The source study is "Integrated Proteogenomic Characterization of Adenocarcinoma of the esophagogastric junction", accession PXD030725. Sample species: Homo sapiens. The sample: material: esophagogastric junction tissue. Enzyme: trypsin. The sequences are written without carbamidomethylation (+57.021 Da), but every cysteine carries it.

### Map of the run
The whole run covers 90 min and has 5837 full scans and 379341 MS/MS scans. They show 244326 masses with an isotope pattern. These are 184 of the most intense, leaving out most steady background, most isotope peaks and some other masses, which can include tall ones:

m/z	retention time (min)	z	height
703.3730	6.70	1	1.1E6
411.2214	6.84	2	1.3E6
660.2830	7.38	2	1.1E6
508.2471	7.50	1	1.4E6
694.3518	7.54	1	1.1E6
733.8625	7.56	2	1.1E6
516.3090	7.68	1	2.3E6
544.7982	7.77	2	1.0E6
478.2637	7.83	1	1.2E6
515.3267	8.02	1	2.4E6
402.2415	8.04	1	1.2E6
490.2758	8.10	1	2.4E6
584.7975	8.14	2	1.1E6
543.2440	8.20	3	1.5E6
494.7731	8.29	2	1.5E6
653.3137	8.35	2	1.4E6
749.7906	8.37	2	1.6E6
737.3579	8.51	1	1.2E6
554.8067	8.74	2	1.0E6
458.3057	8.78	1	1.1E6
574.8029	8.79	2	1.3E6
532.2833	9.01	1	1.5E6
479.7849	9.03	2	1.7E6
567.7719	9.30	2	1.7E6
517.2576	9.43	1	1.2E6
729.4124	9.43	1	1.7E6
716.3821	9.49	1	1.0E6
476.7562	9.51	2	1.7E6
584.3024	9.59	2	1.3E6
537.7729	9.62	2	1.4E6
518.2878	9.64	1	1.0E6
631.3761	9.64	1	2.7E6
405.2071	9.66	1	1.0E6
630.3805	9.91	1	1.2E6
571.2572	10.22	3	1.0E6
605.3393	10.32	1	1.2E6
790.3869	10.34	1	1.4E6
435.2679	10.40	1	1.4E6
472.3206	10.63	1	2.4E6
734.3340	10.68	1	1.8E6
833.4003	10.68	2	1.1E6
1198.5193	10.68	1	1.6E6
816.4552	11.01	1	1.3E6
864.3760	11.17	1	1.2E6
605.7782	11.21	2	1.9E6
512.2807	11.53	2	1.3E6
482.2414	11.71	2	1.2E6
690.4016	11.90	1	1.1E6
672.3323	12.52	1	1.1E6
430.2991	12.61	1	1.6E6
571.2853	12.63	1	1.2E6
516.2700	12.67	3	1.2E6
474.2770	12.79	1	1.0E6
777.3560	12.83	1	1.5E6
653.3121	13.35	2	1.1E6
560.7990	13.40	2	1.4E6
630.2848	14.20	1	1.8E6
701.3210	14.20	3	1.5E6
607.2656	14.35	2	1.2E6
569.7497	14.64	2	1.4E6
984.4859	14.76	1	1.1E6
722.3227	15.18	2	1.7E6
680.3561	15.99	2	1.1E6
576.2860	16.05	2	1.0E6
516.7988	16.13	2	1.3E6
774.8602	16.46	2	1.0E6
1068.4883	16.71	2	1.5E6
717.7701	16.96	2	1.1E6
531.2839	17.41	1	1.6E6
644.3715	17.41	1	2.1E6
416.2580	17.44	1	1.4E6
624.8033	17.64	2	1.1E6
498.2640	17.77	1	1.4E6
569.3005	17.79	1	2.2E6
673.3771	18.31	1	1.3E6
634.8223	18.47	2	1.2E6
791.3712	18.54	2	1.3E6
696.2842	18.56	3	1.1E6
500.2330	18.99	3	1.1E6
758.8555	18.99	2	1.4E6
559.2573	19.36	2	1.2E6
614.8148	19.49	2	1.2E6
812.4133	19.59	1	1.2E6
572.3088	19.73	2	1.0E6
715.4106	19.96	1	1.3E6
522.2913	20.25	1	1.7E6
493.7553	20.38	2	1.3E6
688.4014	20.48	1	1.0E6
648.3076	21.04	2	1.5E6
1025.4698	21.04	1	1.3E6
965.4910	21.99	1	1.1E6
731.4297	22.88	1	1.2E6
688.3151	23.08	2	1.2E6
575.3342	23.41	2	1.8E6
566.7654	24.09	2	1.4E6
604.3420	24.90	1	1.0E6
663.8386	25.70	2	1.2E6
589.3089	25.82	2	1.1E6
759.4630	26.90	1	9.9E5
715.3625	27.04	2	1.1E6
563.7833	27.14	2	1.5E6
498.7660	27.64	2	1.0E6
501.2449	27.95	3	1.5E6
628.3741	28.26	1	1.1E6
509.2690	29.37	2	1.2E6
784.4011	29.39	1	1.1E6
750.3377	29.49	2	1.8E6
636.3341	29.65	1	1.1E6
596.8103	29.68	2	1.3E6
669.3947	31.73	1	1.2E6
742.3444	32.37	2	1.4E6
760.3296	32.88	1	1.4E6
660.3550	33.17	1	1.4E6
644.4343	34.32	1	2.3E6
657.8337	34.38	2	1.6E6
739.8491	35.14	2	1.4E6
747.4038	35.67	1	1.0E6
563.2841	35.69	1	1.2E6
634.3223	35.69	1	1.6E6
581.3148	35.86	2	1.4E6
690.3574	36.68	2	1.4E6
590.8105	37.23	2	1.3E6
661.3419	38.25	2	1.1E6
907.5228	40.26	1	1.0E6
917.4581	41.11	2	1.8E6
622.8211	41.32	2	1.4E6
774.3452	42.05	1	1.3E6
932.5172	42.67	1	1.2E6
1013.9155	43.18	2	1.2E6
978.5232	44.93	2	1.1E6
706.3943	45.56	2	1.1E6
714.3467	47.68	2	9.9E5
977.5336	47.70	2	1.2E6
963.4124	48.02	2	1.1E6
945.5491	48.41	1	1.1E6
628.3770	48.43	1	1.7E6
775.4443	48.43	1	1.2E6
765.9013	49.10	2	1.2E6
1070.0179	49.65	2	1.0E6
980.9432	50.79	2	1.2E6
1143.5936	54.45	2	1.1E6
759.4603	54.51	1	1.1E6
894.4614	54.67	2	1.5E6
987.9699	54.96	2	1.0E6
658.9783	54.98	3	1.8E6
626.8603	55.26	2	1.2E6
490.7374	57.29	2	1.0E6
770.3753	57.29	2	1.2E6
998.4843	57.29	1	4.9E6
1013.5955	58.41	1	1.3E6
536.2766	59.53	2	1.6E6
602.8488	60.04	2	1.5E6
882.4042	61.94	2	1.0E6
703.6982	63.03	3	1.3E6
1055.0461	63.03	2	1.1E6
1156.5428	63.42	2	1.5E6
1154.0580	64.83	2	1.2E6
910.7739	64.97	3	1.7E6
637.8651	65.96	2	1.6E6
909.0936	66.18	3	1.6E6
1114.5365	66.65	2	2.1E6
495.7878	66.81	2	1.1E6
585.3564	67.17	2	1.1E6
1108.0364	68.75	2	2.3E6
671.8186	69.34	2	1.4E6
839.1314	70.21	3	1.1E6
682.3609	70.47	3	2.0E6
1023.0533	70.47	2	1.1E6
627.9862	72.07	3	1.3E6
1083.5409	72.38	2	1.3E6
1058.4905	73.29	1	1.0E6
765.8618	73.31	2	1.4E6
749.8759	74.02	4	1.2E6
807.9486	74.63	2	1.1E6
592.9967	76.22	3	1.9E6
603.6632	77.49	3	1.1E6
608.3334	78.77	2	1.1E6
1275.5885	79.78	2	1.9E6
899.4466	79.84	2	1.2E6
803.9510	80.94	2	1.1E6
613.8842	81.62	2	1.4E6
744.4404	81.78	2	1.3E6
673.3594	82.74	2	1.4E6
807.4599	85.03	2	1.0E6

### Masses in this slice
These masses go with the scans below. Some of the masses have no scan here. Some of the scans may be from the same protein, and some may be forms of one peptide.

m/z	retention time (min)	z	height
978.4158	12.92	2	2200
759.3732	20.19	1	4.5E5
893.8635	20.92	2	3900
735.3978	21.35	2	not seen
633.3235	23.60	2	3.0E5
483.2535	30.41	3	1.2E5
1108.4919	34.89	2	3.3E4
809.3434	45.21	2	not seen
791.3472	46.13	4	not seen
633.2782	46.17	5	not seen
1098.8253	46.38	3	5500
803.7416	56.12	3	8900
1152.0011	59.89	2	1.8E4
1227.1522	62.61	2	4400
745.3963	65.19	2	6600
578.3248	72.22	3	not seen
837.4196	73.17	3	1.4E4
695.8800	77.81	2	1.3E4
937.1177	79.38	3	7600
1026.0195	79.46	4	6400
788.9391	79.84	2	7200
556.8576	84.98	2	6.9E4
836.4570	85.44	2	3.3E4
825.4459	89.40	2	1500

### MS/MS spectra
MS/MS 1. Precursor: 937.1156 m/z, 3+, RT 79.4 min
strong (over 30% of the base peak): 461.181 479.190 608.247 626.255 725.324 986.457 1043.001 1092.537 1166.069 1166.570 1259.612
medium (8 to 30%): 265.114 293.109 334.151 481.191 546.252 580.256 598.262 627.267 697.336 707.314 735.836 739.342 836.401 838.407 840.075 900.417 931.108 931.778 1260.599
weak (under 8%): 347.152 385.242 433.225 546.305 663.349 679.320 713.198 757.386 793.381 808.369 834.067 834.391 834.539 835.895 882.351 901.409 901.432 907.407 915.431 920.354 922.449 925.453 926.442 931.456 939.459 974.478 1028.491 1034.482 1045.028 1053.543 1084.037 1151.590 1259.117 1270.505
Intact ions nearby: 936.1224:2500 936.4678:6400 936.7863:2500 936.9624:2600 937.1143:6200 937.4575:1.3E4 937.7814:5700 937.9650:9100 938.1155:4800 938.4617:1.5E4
Call: EYWFVLTAESLSWYKDEEEKEK
Confidence in the match: fairly high, 90%
Alternatives: none found
From: Dynamin-2 (DNM2, P50570)
Peak identities:
1043.001  y17^2
986.457  y16^2
1166.570  y19^2 13C
1092.537  y18^2
1166.069  y19^2
725.324  b5
608.247  b4-18
626.255  b4
479.190  b3
461.181  b3-18
900.417  y14^2
707.314  b5-18
838.407  b6
265.114  a2
293.109  b2
598.262  a4
931.108  precursor-18^3
735.836  y11^2
334.151  internal WF
939.459  b7
1259.117  y20^2
1034.482  y8
546.305  internal WFVL
385.242  internal VLTA
835.895  y13^2

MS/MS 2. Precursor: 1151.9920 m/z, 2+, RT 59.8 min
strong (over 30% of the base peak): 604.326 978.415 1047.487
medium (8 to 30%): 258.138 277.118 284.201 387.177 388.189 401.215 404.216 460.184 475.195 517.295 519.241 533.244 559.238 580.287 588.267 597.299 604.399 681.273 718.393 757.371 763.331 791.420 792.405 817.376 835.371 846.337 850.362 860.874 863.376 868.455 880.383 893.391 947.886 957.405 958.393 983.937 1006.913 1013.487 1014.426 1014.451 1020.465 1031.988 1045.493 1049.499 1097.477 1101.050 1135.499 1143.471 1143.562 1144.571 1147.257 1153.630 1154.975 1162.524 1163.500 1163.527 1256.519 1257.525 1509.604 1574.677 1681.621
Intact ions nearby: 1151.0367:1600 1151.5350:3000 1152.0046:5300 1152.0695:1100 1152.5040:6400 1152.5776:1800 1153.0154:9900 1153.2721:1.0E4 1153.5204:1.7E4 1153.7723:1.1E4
Call: EFLESQEDYDPCWSLQEK
Confidence in the match: high, 99%
Alternatives: none found
From: ADP-ribosylation factor GTPase-activating protein 1 (ARFGAP1, Q8N6T3)
Peak identities:
1047.487  y8
604.326  y5
978.415  b8
863.376  b7
1162.524  y9
277.118  b2
519.241  b4
588.267  b5-18
404.216  y3
517.295  y4
1257.525  b10 13C
1256.519  b10
957.405  y15^2
846.337  b7-17
1681.621  b13-18
1143.471  precursor-17^2

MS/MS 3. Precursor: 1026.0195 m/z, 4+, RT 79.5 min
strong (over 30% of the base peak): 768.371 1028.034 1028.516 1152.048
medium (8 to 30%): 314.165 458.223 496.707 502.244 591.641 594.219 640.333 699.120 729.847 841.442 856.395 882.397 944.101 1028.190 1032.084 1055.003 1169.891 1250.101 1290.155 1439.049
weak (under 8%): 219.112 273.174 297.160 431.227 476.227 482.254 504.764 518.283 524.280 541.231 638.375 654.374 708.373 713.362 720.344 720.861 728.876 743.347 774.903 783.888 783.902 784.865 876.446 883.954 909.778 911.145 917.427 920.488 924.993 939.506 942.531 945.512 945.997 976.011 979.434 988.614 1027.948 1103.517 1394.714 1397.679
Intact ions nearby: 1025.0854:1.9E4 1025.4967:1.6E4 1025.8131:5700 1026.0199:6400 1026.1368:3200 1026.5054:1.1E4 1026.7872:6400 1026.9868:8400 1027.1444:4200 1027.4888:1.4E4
Call: EALNIIGDISTSTVSTPVPPPVDDTWLQSASSHSPTPQR
Confidence in the match: low, 60%
Alternatives: none found
From: Dynamin-2 (DNM2, P50570), if the peptide is right
Peak identities:
768.371  y21^3
1152.048  y21^2
1250.101  y23^2
1055.003  y19^2
314.165  b3
979.434  y9-17
1103.517  y20^2
654.374  b6
1397.679  b14-17
939.506  b9

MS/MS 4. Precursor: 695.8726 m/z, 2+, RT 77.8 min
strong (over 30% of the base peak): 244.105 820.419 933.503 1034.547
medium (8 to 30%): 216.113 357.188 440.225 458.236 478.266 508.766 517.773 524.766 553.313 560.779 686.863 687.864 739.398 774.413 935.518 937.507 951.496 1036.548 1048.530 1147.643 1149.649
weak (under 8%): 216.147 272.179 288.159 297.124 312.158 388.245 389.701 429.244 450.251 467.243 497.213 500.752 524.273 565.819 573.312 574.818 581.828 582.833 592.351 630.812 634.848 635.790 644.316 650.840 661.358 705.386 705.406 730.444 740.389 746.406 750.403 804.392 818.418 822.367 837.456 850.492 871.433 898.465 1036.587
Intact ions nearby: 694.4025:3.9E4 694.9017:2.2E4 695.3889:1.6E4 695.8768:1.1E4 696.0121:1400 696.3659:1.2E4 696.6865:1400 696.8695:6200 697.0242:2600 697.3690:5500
Call: GWLTIN[Deamidated]NISLMK
Confidence in the match: fairly high, 85%
Alternatives: GWLTINN[Deamidated]ISLMK - very low, 10%
The site of the modification is ambiguous.
From: Dynamin-2 (DNM2, P50570)
Peak identities for the leading candidate:
820.419  y7
1034.547  y9
933.503  y8
244.105  b2
1147.643  y10
686.863  precursor-18^2
458.236  b4
440.225  b4-18
357.188  b3
517.773  y9^2
216.113  a2
508.766  y9-18^2
553.313  b5-18
478.266  y4
705.406  y6

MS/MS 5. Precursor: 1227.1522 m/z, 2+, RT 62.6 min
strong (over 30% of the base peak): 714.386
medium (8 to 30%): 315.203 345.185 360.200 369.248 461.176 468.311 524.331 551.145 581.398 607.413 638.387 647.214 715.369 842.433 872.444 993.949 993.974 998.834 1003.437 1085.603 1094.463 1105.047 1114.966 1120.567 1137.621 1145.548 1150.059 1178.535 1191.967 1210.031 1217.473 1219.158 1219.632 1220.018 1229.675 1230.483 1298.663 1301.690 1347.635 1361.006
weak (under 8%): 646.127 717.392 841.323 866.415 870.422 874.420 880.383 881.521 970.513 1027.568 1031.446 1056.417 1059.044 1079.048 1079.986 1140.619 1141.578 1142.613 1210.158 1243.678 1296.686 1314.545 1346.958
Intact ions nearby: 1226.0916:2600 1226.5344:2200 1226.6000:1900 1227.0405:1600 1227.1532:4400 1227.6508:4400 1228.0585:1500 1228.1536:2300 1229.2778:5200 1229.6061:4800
Call: AIIAVLSTEEQSAGLQQPSGIGQR
Confidence in the match: fairly high, 90%
Alternatives: none found
From: 3'-5' RNA helicase YTHDC2 (YTHDC2, Q9H6S0)
Peak identities:
714.386  y7
842.433  y8
581.398  b6
468.311  b5
1137.621  b11-18
369.248  b4
360.200  y3
1298.663  y13
1027.568  b10
1140.619  y11
970.513  y9
1296.686  b13-17

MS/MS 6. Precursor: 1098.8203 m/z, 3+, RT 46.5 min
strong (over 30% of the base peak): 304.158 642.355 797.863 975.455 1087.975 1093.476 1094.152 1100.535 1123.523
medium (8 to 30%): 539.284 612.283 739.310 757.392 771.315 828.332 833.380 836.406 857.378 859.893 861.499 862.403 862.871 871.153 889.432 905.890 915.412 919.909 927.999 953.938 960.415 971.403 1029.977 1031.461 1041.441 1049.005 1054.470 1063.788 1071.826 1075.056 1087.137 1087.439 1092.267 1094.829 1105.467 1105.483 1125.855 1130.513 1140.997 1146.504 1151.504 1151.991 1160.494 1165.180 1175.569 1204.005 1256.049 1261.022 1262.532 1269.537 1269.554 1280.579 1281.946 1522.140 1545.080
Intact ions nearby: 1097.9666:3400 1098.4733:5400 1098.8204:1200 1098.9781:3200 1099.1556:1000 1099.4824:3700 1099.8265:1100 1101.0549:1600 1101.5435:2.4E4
Call: [Delta:H(2)C(2)]-AGVYPEKDQAENEDGAQENTFSMDPQLER
Confidence in the match: very low, 30%
Alternatives: none found
From: Dynamin-2 (DNM2, P50570), if the peptide is right
Peak identities:
642.355  y5
797.863  y13^2
975.455  y8
304.158  y2
1204.005  b22^2
1261.022  b23-17^2
1151.504  b21-18^2
905.890  b17-18^2
1160.494  b21^2
833.380  y14^2
612.283  y10^2
757.392  y6
1151.991  b21-17^2
1105.483  y9-17
1105.467  y19^2
1140.997  y20^2
1269.537  b23^2
1262.532  y22^2

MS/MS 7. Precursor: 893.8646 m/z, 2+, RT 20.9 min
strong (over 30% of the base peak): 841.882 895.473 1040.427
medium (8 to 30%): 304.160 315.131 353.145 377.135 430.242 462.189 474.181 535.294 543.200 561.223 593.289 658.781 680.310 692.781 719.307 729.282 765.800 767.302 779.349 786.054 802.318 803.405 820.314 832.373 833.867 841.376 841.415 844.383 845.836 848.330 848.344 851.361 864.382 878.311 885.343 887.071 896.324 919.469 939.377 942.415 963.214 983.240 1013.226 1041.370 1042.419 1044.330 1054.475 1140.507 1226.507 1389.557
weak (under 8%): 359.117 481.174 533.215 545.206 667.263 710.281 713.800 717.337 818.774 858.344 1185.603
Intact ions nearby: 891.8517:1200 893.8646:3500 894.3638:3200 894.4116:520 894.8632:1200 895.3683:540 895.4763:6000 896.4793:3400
Call: SPSSDSWTCADTSTER
Confidence in the match: fairly high, 90%
Alternatives: none found
From: ADP-ribosylation factor GTPase-activating protein 1 (ARFGAP1, Q8N6T3)
Peak identities:
1040.427  y9
939.377  y8
729.282  b7-18
474.181  b5
848.344  b8
779.349  y7
885.343  precursor-17^2
593.289  y5
304.160  y2
543.200  b6-18
1226.507  y10

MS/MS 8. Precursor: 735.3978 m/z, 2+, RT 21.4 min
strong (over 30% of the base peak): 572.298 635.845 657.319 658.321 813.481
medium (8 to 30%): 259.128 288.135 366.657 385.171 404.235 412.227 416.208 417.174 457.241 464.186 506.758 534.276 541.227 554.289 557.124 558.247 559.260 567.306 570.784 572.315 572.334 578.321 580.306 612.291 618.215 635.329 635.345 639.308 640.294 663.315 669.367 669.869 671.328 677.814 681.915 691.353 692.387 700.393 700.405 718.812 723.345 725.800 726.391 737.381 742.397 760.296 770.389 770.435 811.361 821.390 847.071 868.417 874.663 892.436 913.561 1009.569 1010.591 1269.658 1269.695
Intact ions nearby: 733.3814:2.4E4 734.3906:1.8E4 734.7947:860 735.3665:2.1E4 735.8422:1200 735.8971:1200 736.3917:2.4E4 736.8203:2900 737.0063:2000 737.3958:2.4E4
Call: SLNENVLKPAQEK
Confidence in the match: high, 99%
Alternatives: none found
From: ADP-ribosylation factor GTPase-activating protein 1 (ARFGAP1, Q8N6T3)
Peak identities:
572.298  y5
813.481  y7
657.319  b6
558.247  b5
640.294  b6-17
700.393  y6
635.345  y11^2
770.389  b7
726.391  precursor-18^2
457.241  y4-18
541.227  b5-17
1269.695  y11
639.308  b6-18
554.289  y5-18
259.128  y2-17
1009.569  y9-17
578.321  y10^2

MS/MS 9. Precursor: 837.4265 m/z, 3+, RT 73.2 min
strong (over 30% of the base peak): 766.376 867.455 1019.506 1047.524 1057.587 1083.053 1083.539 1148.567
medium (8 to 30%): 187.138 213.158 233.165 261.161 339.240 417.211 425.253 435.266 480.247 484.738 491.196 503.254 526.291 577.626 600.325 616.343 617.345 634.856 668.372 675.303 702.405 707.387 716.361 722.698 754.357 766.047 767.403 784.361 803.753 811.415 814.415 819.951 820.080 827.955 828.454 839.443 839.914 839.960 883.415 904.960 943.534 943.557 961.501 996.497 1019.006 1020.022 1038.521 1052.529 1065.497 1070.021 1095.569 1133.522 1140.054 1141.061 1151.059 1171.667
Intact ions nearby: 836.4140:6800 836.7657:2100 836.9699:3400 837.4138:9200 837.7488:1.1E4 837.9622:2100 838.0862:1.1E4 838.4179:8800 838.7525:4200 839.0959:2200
Call: TLMAGDSTLSTVTHVIVDEVHER
Confidence in the match: high, 99%
Alternatives: none found
From: 3'-5' RNA helicase YTHDC2 (YTHDC2, Q9H6S0)
Peak identities:
1047.524  y19^2
1148.567  y21^2
1083.053  y20^2
1019.506  y18^2 13C
867.455  y15^2
1019.006  y18^2
1095.569  y9
961.501  y17^2
417.211  b4
883.415  y7
784.361  y6
767.403  y13^2
814.415  b16^2
1038.521  y19-18^2
1140.054  y21-17^2
996.497  y8
Likely also present: IFQNLNGALDEVVLK, charge 2, m/z 836.97; its peaks: b4 503.254, b5 616.343, y9 943.534, y10 1057.587

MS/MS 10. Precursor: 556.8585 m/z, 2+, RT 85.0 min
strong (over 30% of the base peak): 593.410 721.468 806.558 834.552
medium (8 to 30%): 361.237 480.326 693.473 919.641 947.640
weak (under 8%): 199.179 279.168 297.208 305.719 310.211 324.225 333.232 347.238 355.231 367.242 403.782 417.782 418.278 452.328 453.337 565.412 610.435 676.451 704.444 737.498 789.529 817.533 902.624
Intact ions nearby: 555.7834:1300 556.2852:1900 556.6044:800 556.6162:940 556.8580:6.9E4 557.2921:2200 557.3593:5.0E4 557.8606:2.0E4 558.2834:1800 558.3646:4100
Call: RPLILQLIF
Confidence in the match: high, 99%
Alternatives: none found
From: Dynamin-2 (DNM2, P50570)
Peak identities:
834.552  b7
721.468  b6
806.558  a7
593.410  b5
480.326  b4
947.640  b8
693.473  a6
919.641  a8
361.237  b6^2
279.168  y2
565.412  a5
704.444  b6-17
817.533  b7-17
367.242  b3
297.208  b5^2
417.782  b7^2
324.225  internal PLI
355.231  internal ILQ

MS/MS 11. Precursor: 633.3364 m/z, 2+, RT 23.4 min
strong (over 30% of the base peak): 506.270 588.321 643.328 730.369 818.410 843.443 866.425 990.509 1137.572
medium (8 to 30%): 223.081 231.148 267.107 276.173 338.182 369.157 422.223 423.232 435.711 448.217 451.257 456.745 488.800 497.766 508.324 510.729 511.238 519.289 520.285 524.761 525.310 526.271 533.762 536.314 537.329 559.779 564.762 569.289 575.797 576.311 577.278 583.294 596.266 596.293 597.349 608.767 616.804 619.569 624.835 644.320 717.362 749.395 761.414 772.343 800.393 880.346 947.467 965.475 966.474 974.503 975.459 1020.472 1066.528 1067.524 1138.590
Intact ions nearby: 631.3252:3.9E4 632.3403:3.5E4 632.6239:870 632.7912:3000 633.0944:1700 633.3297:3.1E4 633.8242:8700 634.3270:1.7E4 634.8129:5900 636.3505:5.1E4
Call: KFFLSHPAYR
Confidence in the match: high, 99%
Alternatives: none found
From: Dynamin-2 (DNM2, P50570) (or a close relative)
Peak identities:
843.443  y7
730.369  y6
990.509  y8
506.270  y4
643.328  y5
1137.572  y9
569.289  y9^2
536.314  b4
624.835  precursor-17^2
338.182  y2
276.173  b2
423.232  b3
422.223  y7^2
508.324  a4
519.289  b4-17

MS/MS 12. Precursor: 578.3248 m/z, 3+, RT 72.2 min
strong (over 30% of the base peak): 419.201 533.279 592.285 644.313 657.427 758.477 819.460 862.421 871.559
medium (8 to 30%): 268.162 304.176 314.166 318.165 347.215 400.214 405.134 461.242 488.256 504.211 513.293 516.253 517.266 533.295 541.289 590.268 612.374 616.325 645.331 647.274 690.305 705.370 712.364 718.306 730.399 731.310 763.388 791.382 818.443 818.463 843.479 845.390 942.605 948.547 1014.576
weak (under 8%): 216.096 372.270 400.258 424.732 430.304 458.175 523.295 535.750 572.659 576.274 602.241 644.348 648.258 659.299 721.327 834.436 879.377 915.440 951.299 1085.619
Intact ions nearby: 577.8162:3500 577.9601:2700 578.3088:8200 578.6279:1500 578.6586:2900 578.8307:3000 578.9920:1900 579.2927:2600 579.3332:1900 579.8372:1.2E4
Call: RFDPQFALTNIAVLK
Confidence in the match: high, 99%
Alternatives: none found
From: HLA class II histocompatibility antigen, DQ alpha 1 chain (HLA-DQA1, P01909)
Peak identities:
644.313  b5
758.477  y7
862.421  b7
657.427  y6
419.201  b3
871.559  y8
763.388  a6
942.605  y9
516.253  b4
791.382  b6
304.176  b2
845.390  b7-17
488.256  b8^2
430.304  y4
572.659  precursor-17^3

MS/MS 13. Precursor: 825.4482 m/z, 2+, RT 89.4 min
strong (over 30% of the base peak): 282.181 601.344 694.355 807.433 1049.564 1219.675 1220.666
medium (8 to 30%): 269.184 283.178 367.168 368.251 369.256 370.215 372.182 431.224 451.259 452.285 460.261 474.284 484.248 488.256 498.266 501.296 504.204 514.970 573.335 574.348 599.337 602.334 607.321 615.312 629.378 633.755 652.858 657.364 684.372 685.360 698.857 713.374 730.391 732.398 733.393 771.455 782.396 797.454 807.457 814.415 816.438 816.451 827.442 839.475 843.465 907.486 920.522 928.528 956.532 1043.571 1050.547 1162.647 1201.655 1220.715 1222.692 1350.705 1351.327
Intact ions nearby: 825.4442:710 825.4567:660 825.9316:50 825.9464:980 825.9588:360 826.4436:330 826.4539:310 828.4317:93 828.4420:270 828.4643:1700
Call: VSLMGLEILSAFVDR
Confidence in the match: high, 99%
Alternatives: none found
From: Isoform 3 of CLIP-associating protein 2 (CLASP2, O75122-3)
Peak identities:
694.355  y6
1049.564  y9
282.181  b3-18
1219.675  y11
807.433  y7
601.344  b6
920.522  y8
607.321  y5
730.391  b7
1162.647  y10
816.451  precursor-18^2
732.398  y13^2
843.465  b8
372.182  y3-17
488.256  b5
1043.571  b10
460.261  a5
1350.705  y12
431.224  b4
956.532  b9
1201.655  y11-18

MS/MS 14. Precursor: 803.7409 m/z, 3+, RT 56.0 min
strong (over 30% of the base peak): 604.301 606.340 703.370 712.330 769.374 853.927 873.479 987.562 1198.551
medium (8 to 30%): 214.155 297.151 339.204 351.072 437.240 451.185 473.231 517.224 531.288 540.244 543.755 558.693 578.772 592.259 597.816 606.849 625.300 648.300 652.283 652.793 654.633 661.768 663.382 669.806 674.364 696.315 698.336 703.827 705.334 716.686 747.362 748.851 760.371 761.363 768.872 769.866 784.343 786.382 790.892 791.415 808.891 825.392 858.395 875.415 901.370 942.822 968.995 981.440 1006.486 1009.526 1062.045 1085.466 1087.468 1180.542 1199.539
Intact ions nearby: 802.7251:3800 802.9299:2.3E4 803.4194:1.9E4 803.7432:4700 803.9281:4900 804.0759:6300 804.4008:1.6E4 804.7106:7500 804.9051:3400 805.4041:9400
Call: SSIGQSCHLDLPQIAVVGGQSAGK
Confidence in the match: fairly high, 90%
Alternatives: none found
From: Dynamin-2 (DNM2, P50570)
Peak identities:
604.301  y7
873.479  y10
703.370  y8
606.340  y13^2
712.330  b13^2
853.927  b16^2
769.374  b14^2 13C
1198.551  b11
768.872  b14^2
648.300  b12^2
760.371  b14-17^2
703.827  b13-17^2
1085.466  b10
339.204  internal LPQ
1180.542  b11-18
968.995  y19^2
473.231  b5
437.240  y10^2
597.816  y13-17^2

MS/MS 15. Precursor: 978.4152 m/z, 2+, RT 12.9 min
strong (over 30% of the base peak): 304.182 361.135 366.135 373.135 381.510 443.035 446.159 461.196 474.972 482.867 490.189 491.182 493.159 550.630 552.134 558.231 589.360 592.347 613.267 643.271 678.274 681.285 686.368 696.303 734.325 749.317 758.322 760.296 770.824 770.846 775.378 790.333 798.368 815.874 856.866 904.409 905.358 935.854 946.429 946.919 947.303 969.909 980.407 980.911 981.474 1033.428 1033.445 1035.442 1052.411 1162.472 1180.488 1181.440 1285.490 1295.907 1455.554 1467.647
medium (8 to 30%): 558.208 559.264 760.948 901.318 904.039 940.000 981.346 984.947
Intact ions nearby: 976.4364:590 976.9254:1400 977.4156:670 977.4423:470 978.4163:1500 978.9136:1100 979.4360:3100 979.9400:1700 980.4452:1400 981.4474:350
Call: SSADQSSLM[Oxidation]EESADQAQR
Confidence in the match: medium, 75%
Alternatives: none found
From: Dynamin-2 (DNM2, P50570), if the peptide is right
Peak identities:
734.325  y13^2
1180.488  y10
775.378  y7
1033.445  y9
361.135  b4
969.909  precursor-17^2
493.159  internal M[Oxidation]EES
904.409  y8
758.322  b8-18
1052.411  b10
798.368  y14^2
1162.472  y10-18
1467.647  y13
1181.440  b11
905.358  b9-18
558.208  b6-18

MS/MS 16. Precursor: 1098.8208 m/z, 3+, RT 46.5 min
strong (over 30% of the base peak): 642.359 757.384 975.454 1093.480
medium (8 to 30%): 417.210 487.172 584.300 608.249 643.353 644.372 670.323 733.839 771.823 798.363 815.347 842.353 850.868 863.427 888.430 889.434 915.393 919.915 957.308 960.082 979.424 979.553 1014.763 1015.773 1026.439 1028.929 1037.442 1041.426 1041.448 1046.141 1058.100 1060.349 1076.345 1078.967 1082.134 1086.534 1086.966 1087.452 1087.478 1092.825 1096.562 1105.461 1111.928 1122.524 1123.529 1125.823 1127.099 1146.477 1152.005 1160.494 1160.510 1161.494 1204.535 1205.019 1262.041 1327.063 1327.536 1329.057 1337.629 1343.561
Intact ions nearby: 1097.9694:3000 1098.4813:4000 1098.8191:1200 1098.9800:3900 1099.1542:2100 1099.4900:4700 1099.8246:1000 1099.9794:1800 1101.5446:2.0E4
Call: [Delta:H(2)C(2)]-AGVYPEKDQAENEDGAQENTFSMDPQLER
Confidence in the match: very low, 30%
Alternatives: none found
From: Dynamin-2 (DNM2, P50570), if the peptide is right
Peak identities:
642.359  y5
975.454  y8
757.384  y6
417.210  b4
1160.510  b21^2
733.839  y12^2
1086.966  b20^2
889.434  y7 13C
888.430  y7
979.424  b18^2
1152.005  b21-17^2
842.353  b16-17^2
1205.019  y21^2
1122.524  y9
1327.063  b24^2
850.868  b16^2
1092.825  precursor-18^3
1337.629  y11
1105.461  y19^2
815.347  b15^2

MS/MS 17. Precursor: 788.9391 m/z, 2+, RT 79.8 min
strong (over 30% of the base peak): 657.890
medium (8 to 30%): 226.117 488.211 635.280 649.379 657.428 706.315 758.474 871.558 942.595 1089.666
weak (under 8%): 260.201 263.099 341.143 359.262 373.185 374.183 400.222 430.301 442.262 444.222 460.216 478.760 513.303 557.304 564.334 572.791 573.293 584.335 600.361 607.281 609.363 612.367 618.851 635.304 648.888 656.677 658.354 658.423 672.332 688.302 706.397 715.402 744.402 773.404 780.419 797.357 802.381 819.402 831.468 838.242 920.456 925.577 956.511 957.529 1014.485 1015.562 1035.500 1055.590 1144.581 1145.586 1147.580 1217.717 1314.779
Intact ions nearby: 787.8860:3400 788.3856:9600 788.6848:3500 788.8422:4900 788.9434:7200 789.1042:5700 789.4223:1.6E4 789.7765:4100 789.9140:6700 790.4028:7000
Relative to scan 12, the neutral mass is about 156.09 Da lighter. Recurring here: that scan's y4, y6, y7, y8 and y9. Shifted by that mass: that scan's b6 to 635.280 (b5 here), b7 to 706.315 (b6 here).
Call: FDPQFALTNIAVLK
Confidence in the match: high, 99%
Alternatives: none found
From: HLA class II histocompatibility antigen, DQ alpha 1 chain (HLA-DQA1, P01909)
Peak identities:
657.890  y12^2
942.595  y9
758.474  y7
1089.666  y10
871.558  y8
649.379  y12-17^2
488.211  b4
226.117  internal PQ
635.280  b5
657.428  y6
706.315  b6
557.304  internal PQFAL
373.185  internal PQF
715.402  y13^2
341.143  internal DPQ
430.301  y4
1217.717  y11
819.402  b7
359.262  y3
658.354  internal PQFALT
600.361  y11-18^2
444.222  internal PQFA
609.363  y11^2
460.216  a4
1314.779  y12
780.419  precursor-17^2
925.577  y9-17
920.456  b8
802.381  b7-17
607.281  a5
688.302  b6-18
648.888  y12-18^2
1147.580  b10
442.262  internal LTNI
263.099  b2
706.397  y13-18^2
260.201  y2

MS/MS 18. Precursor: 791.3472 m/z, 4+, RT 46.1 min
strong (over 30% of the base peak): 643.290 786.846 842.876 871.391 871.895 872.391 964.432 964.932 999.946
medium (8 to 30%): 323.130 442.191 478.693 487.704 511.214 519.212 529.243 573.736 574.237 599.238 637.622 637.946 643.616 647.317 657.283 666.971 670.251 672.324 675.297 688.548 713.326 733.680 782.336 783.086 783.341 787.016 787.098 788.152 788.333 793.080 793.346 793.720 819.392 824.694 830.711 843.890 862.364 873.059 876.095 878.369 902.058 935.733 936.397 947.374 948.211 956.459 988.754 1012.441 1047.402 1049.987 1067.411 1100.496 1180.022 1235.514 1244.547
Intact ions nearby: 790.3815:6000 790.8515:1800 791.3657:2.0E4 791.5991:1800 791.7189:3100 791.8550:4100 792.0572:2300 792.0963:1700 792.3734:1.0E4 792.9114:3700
Call: QASATSEECTVAWGVCNHAFHFHCISR
Confidence in the match: high, 99%
Alternatives: none found
From: E3 ubiquitin-protein ligase RBX1 (RBX1, P62877)
Peak identities:
964.932  y15^2 13C
872.391  y14^2 13C2
999.946  y16^2
871.895  y14^2 13C
964.432  y15^2
871.391  y14^2
643.290  y15^3
786.846  precursor-18^4
842.876  y13^2
442.191  b5-17
675.297  b7
672.324  y5
787.098  precursor-17^4
793.346  y12^2
657.283  b7-18
1244.547  y20^2
902.058  y22^3
713.326  y11^2
873.059  y21^3
1180.022  y19^2
1235.514  b12
733.680  y18^3
529.243  y12^3
787.016  y19^3
1047.402  b10-18
956.459  y7
666.971  y16^3
819.392  y6
647.317  y10-18^2
935.733  y23^3

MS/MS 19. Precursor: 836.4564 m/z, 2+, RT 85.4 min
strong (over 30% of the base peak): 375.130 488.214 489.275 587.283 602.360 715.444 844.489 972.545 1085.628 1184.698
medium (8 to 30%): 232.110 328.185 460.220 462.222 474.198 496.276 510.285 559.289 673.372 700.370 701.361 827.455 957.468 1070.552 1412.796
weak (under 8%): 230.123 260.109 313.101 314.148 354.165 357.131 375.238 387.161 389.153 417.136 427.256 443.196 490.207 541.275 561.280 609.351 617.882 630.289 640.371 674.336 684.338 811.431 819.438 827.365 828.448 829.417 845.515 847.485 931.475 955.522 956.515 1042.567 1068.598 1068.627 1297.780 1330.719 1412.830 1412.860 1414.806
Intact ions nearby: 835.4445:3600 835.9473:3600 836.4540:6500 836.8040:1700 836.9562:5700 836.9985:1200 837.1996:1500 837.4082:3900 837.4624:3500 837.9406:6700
Call: CVDLVIQELINTVR
Confidence in the match: high, 99%
Alternatives: none found
From: Dynamin-2 (DNM2, P50570)
Peak identities:
972.545  y8
488.214  b4
1085.628  y9
375.130  b3
587.283  b5
844.489  y7
602.360  y5
715.444  y6
1184.698  y10
489.275  y4
559.289  a5
232.110  a2
700.370  b6
460.220  a4
957.468  b8
328.185  internal VDL
827.455  precursor-18^2
1070.552  b9
1412.796  y12
260.109  b2
1297.780  y11
955.522  y8-17
1068.598  y9-17
427.256  internal VDLV
375.238  y3

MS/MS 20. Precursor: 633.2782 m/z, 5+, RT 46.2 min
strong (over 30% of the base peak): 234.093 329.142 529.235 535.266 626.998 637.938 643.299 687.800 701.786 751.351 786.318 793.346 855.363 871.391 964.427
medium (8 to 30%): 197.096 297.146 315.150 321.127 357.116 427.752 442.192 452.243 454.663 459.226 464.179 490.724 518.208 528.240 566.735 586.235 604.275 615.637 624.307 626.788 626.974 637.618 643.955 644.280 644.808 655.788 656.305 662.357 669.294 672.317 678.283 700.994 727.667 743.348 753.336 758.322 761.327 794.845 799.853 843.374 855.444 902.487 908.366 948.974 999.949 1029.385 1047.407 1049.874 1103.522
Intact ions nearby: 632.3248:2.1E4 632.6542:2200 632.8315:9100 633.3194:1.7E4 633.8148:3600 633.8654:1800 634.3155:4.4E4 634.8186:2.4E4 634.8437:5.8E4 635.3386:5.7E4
The same neutral mass as scan 18, at another charge and at about the same time. Recurring here: that scan's y5, y12^2, y12^3, y14^2, y15^2, y15^3 and y16^2.
Call: QASATSEECTVAWGVCNHAFHFHCISR
Confidence in the match: fairly high, 90%
Alternatives: none found
From: E3 ubiquitin-protein ligase RBX1 (RBX1, P62877)
Peak identities:
871.391  y14^2
793.346  y12^2
964.427  y15^2
786.318  b8-18
643.299  y15^3
529.235  y12^3
535.266  y4
1103.522  y8
656.305  y10^2
999.949  y16^2
528.240  b6-18
672.317  y5
459.226  b5
1047.407  b10-18
442.192  b5-17

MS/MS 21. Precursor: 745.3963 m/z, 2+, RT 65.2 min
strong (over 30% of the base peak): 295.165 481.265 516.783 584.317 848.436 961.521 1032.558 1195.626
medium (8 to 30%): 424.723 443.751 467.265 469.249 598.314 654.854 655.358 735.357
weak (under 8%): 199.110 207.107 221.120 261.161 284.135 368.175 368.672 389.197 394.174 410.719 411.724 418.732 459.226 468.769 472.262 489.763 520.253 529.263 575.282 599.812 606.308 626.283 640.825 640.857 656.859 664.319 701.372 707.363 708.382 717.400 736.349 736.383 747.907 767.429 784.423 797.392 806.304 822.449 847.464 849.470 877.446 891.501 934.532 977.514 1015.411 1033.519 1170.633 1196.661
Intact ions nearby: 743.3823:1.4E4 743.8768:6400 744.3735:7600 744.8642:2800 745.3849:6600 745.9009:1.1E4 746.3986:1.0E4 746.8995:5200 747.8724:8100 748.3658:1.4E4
Call: AFIHHELLAYLY
Confidence in the match: high, 99%
Alternatives: none found
From: Dynamin-2 (DNM2, P50570)
Peak identities:
1032.558  b9
516.783  b9^2
848.436  b7
1195.626  b10
295.165  y2
481.265  b8^2
961.521  b8
735.357  b6
598.314  b10^2
424.723  b7^2
469.249  b4
654.854  b11^2
606.308  b5
472.262  b8-18^2
261.161  internal FI
529.263  y4
707.363  a6
368.175  b6^2
736.383  precursor-18^2

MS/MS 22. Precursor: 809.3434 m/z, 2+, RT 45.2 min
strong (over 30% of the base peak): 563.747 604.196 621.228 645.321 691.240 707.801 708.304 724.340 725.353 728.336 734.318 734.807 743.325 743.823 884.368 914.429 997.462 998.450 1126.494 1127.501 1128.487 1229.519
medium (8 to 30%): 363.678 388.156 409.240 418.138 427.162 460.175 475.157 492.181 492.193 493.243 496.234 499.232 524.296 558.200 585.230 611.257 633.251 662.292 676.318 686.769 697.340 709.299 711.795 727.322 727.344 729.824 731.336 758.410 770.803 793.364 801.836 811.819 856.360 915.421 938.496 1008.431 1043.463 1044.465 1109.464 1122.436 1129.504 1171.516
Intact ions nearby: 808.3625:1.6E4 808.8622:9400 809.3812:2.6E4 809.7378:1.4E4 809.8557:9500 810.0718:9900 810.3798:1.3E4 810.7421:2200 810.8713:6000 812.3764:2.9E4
Call: NHIMDLCIECQAN
Confidence in the match: high, 99%
Alternatives: none found
From: E3 ubiquitin-protein ligase RBX1 (RBX1, P62877)
Peak identities:
884.368  b7
997.462  b8
1127.501  b9 13C
1126.494  b9
724.340  b6
708.304  b11^2 13C
604.196  y5-17
743.823  y12-17^2
621.228  y5
563.747  b9^2
743.325  b12^2
734.318  y6
734.807  b12-17^2
707.801  b11^2
611.257  b5
1122.436  y9
418.138  internal ECQ
492.193  y4
499.232  b8^2
496.234  b4
1109.464  b9-17
475.157  y4-17

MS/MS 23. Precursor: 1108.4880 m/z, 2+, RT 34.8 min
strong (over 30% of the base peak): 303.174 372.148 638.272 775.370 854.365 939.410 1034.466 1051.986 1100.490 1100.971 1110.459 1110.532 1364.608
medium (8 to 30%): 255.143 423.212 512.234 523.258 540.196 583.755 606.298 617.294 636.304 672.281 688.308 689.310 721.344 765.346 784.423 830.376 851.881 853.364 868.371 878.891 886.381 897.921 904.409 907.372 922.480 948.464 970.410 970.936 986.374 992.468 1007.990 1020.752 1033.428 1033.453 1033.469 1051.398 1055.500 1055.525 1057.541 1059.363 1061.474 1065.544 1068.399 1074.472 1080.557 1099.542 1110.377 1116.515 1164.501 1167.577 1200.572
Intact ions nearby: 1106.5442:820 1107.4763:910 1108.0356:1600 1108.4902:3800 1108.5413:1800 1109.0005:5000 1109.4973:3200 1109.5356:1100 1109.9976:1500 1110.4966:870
Call: LYSSADQSSLMEESADQAQR
Confidence in the match: high, 99%
Alternatives: none found
From: Dynamin-2 (DNM2, P50570)
Peak identities:
775.370  y7
939.410  b9
1034.466  b10-18
1364.608  y12
303.174  y2
1164.501  y10
1033.453  y9
765.346  b7
970.410  y18^2
617.294  y5
904.409  y8

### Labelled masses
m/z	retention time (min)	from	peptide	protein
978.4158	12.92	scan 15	SSADQSSLM[Oxidation]EESADQAQR (uncertain)	DNM2, if the peptide is right
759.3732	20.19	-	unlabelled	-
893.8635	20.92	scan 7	SPSSDSWTCADTSTER	ARFGAP1
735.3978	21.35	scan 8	SLNENVLKPAQEK	ARFGAP1
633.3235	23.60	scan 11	KFFLSHPAYR	DNM2 (or a close relative)
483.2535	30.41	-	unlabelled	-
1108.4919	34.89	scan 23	LYSSADQSSLMEESADQAQR	DNM2
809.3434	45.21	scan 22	NHIMDLCIECQAN	RBX1
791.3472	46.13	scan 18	QASATSEECTVAWGVCNHAFHFHCISR	RBX1
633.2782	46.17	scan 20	QASATSEECTVAWGVCNHAFHFHCISR	RBX1
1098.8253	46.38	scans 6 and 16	[Delta:H(2)C(2)]-AGVYPEKDQAENEDGAQENTFSMDPQLER (only a guess)	DNM2, if the peptide is right
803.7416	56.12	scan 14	SSIGQSCHLDLPQIAVVGGQSAGK	DNM2
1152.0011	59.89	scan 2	EFLESQEDYDPCWSLQEK	ARFGAP1
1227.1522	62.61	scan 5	AIIAVLSTEEQSAGLQQPSGIGQR	YTHDC2
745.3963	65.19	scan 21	AFIHHELLAYLY	DNM2
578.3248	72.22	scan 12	RFDPQFALTNIAVLK	HLA-DQA1
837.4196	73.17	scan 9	TLMAGDSTLSTVTHVIVDEVHER	YTHDC2
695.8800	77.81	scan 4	GWLTIN[Deamidated]NISLMK (site uncertain)	DNM2
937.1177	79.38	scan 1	EYWFVLTAESLSWYKDEEEKEK	DNM2
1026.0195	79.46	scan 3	EALNIIGDISTSTVSTPVPPPVDDTWLQSASSHSPTPQR (uncertain)	DNM2, if the peptide is right
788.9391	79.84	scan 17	FDPQFALTNIAVLK	HLA-DQA1
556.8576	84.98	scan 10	RPLILQLIF	DNM2
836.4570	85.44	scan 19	CVDLVIQELINTVR	DNM2
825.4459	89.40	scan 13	VSLMGLEILSAFVDR	CLASP2

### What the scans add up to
- Scans 1, 4, 10, 11, 14, 19, 21 and 23: 8 peptides of Dynamin-2 (DNM2, P50570). These scans cover residues 21-44, 67-75, 257-266, 427-440, 524-535, 540-561 and 689-718 of its 870 residues. 1 of the peptides could also come from a close relative. Scans 3, 6, 15 and 16 may belong here too.
- Scans 2, 7 and 8: 3 peptides of ADP-ribosylation factor GTPase-activating protein 1 (ARFGAP1, Q8N6T3). These scans cover residues 85-102, 246-258 and 343-358 of its 406 residues.
- Scans 5 and 9: 2 peptides of 3'-5' RNA helicase YTHDC2 (YTHDC2, Q9H6S0). These scans cover residues 299-321 and 1155-1178 of its 1430 residues.
- Scans 12 and 17: 2 peptides of HLA class II histocompatibility antigen, DQ alpha 1 chain (HLA-DQA1, P01909). These scans cover residues 78-92 of its 254 residues.
- Scans 18, 20 and 22: 2 peptides of E3 ubiquitin-protein ligase RBX1 (RBX1, P62877). These scans cover residues 47-86 of its 108 residues.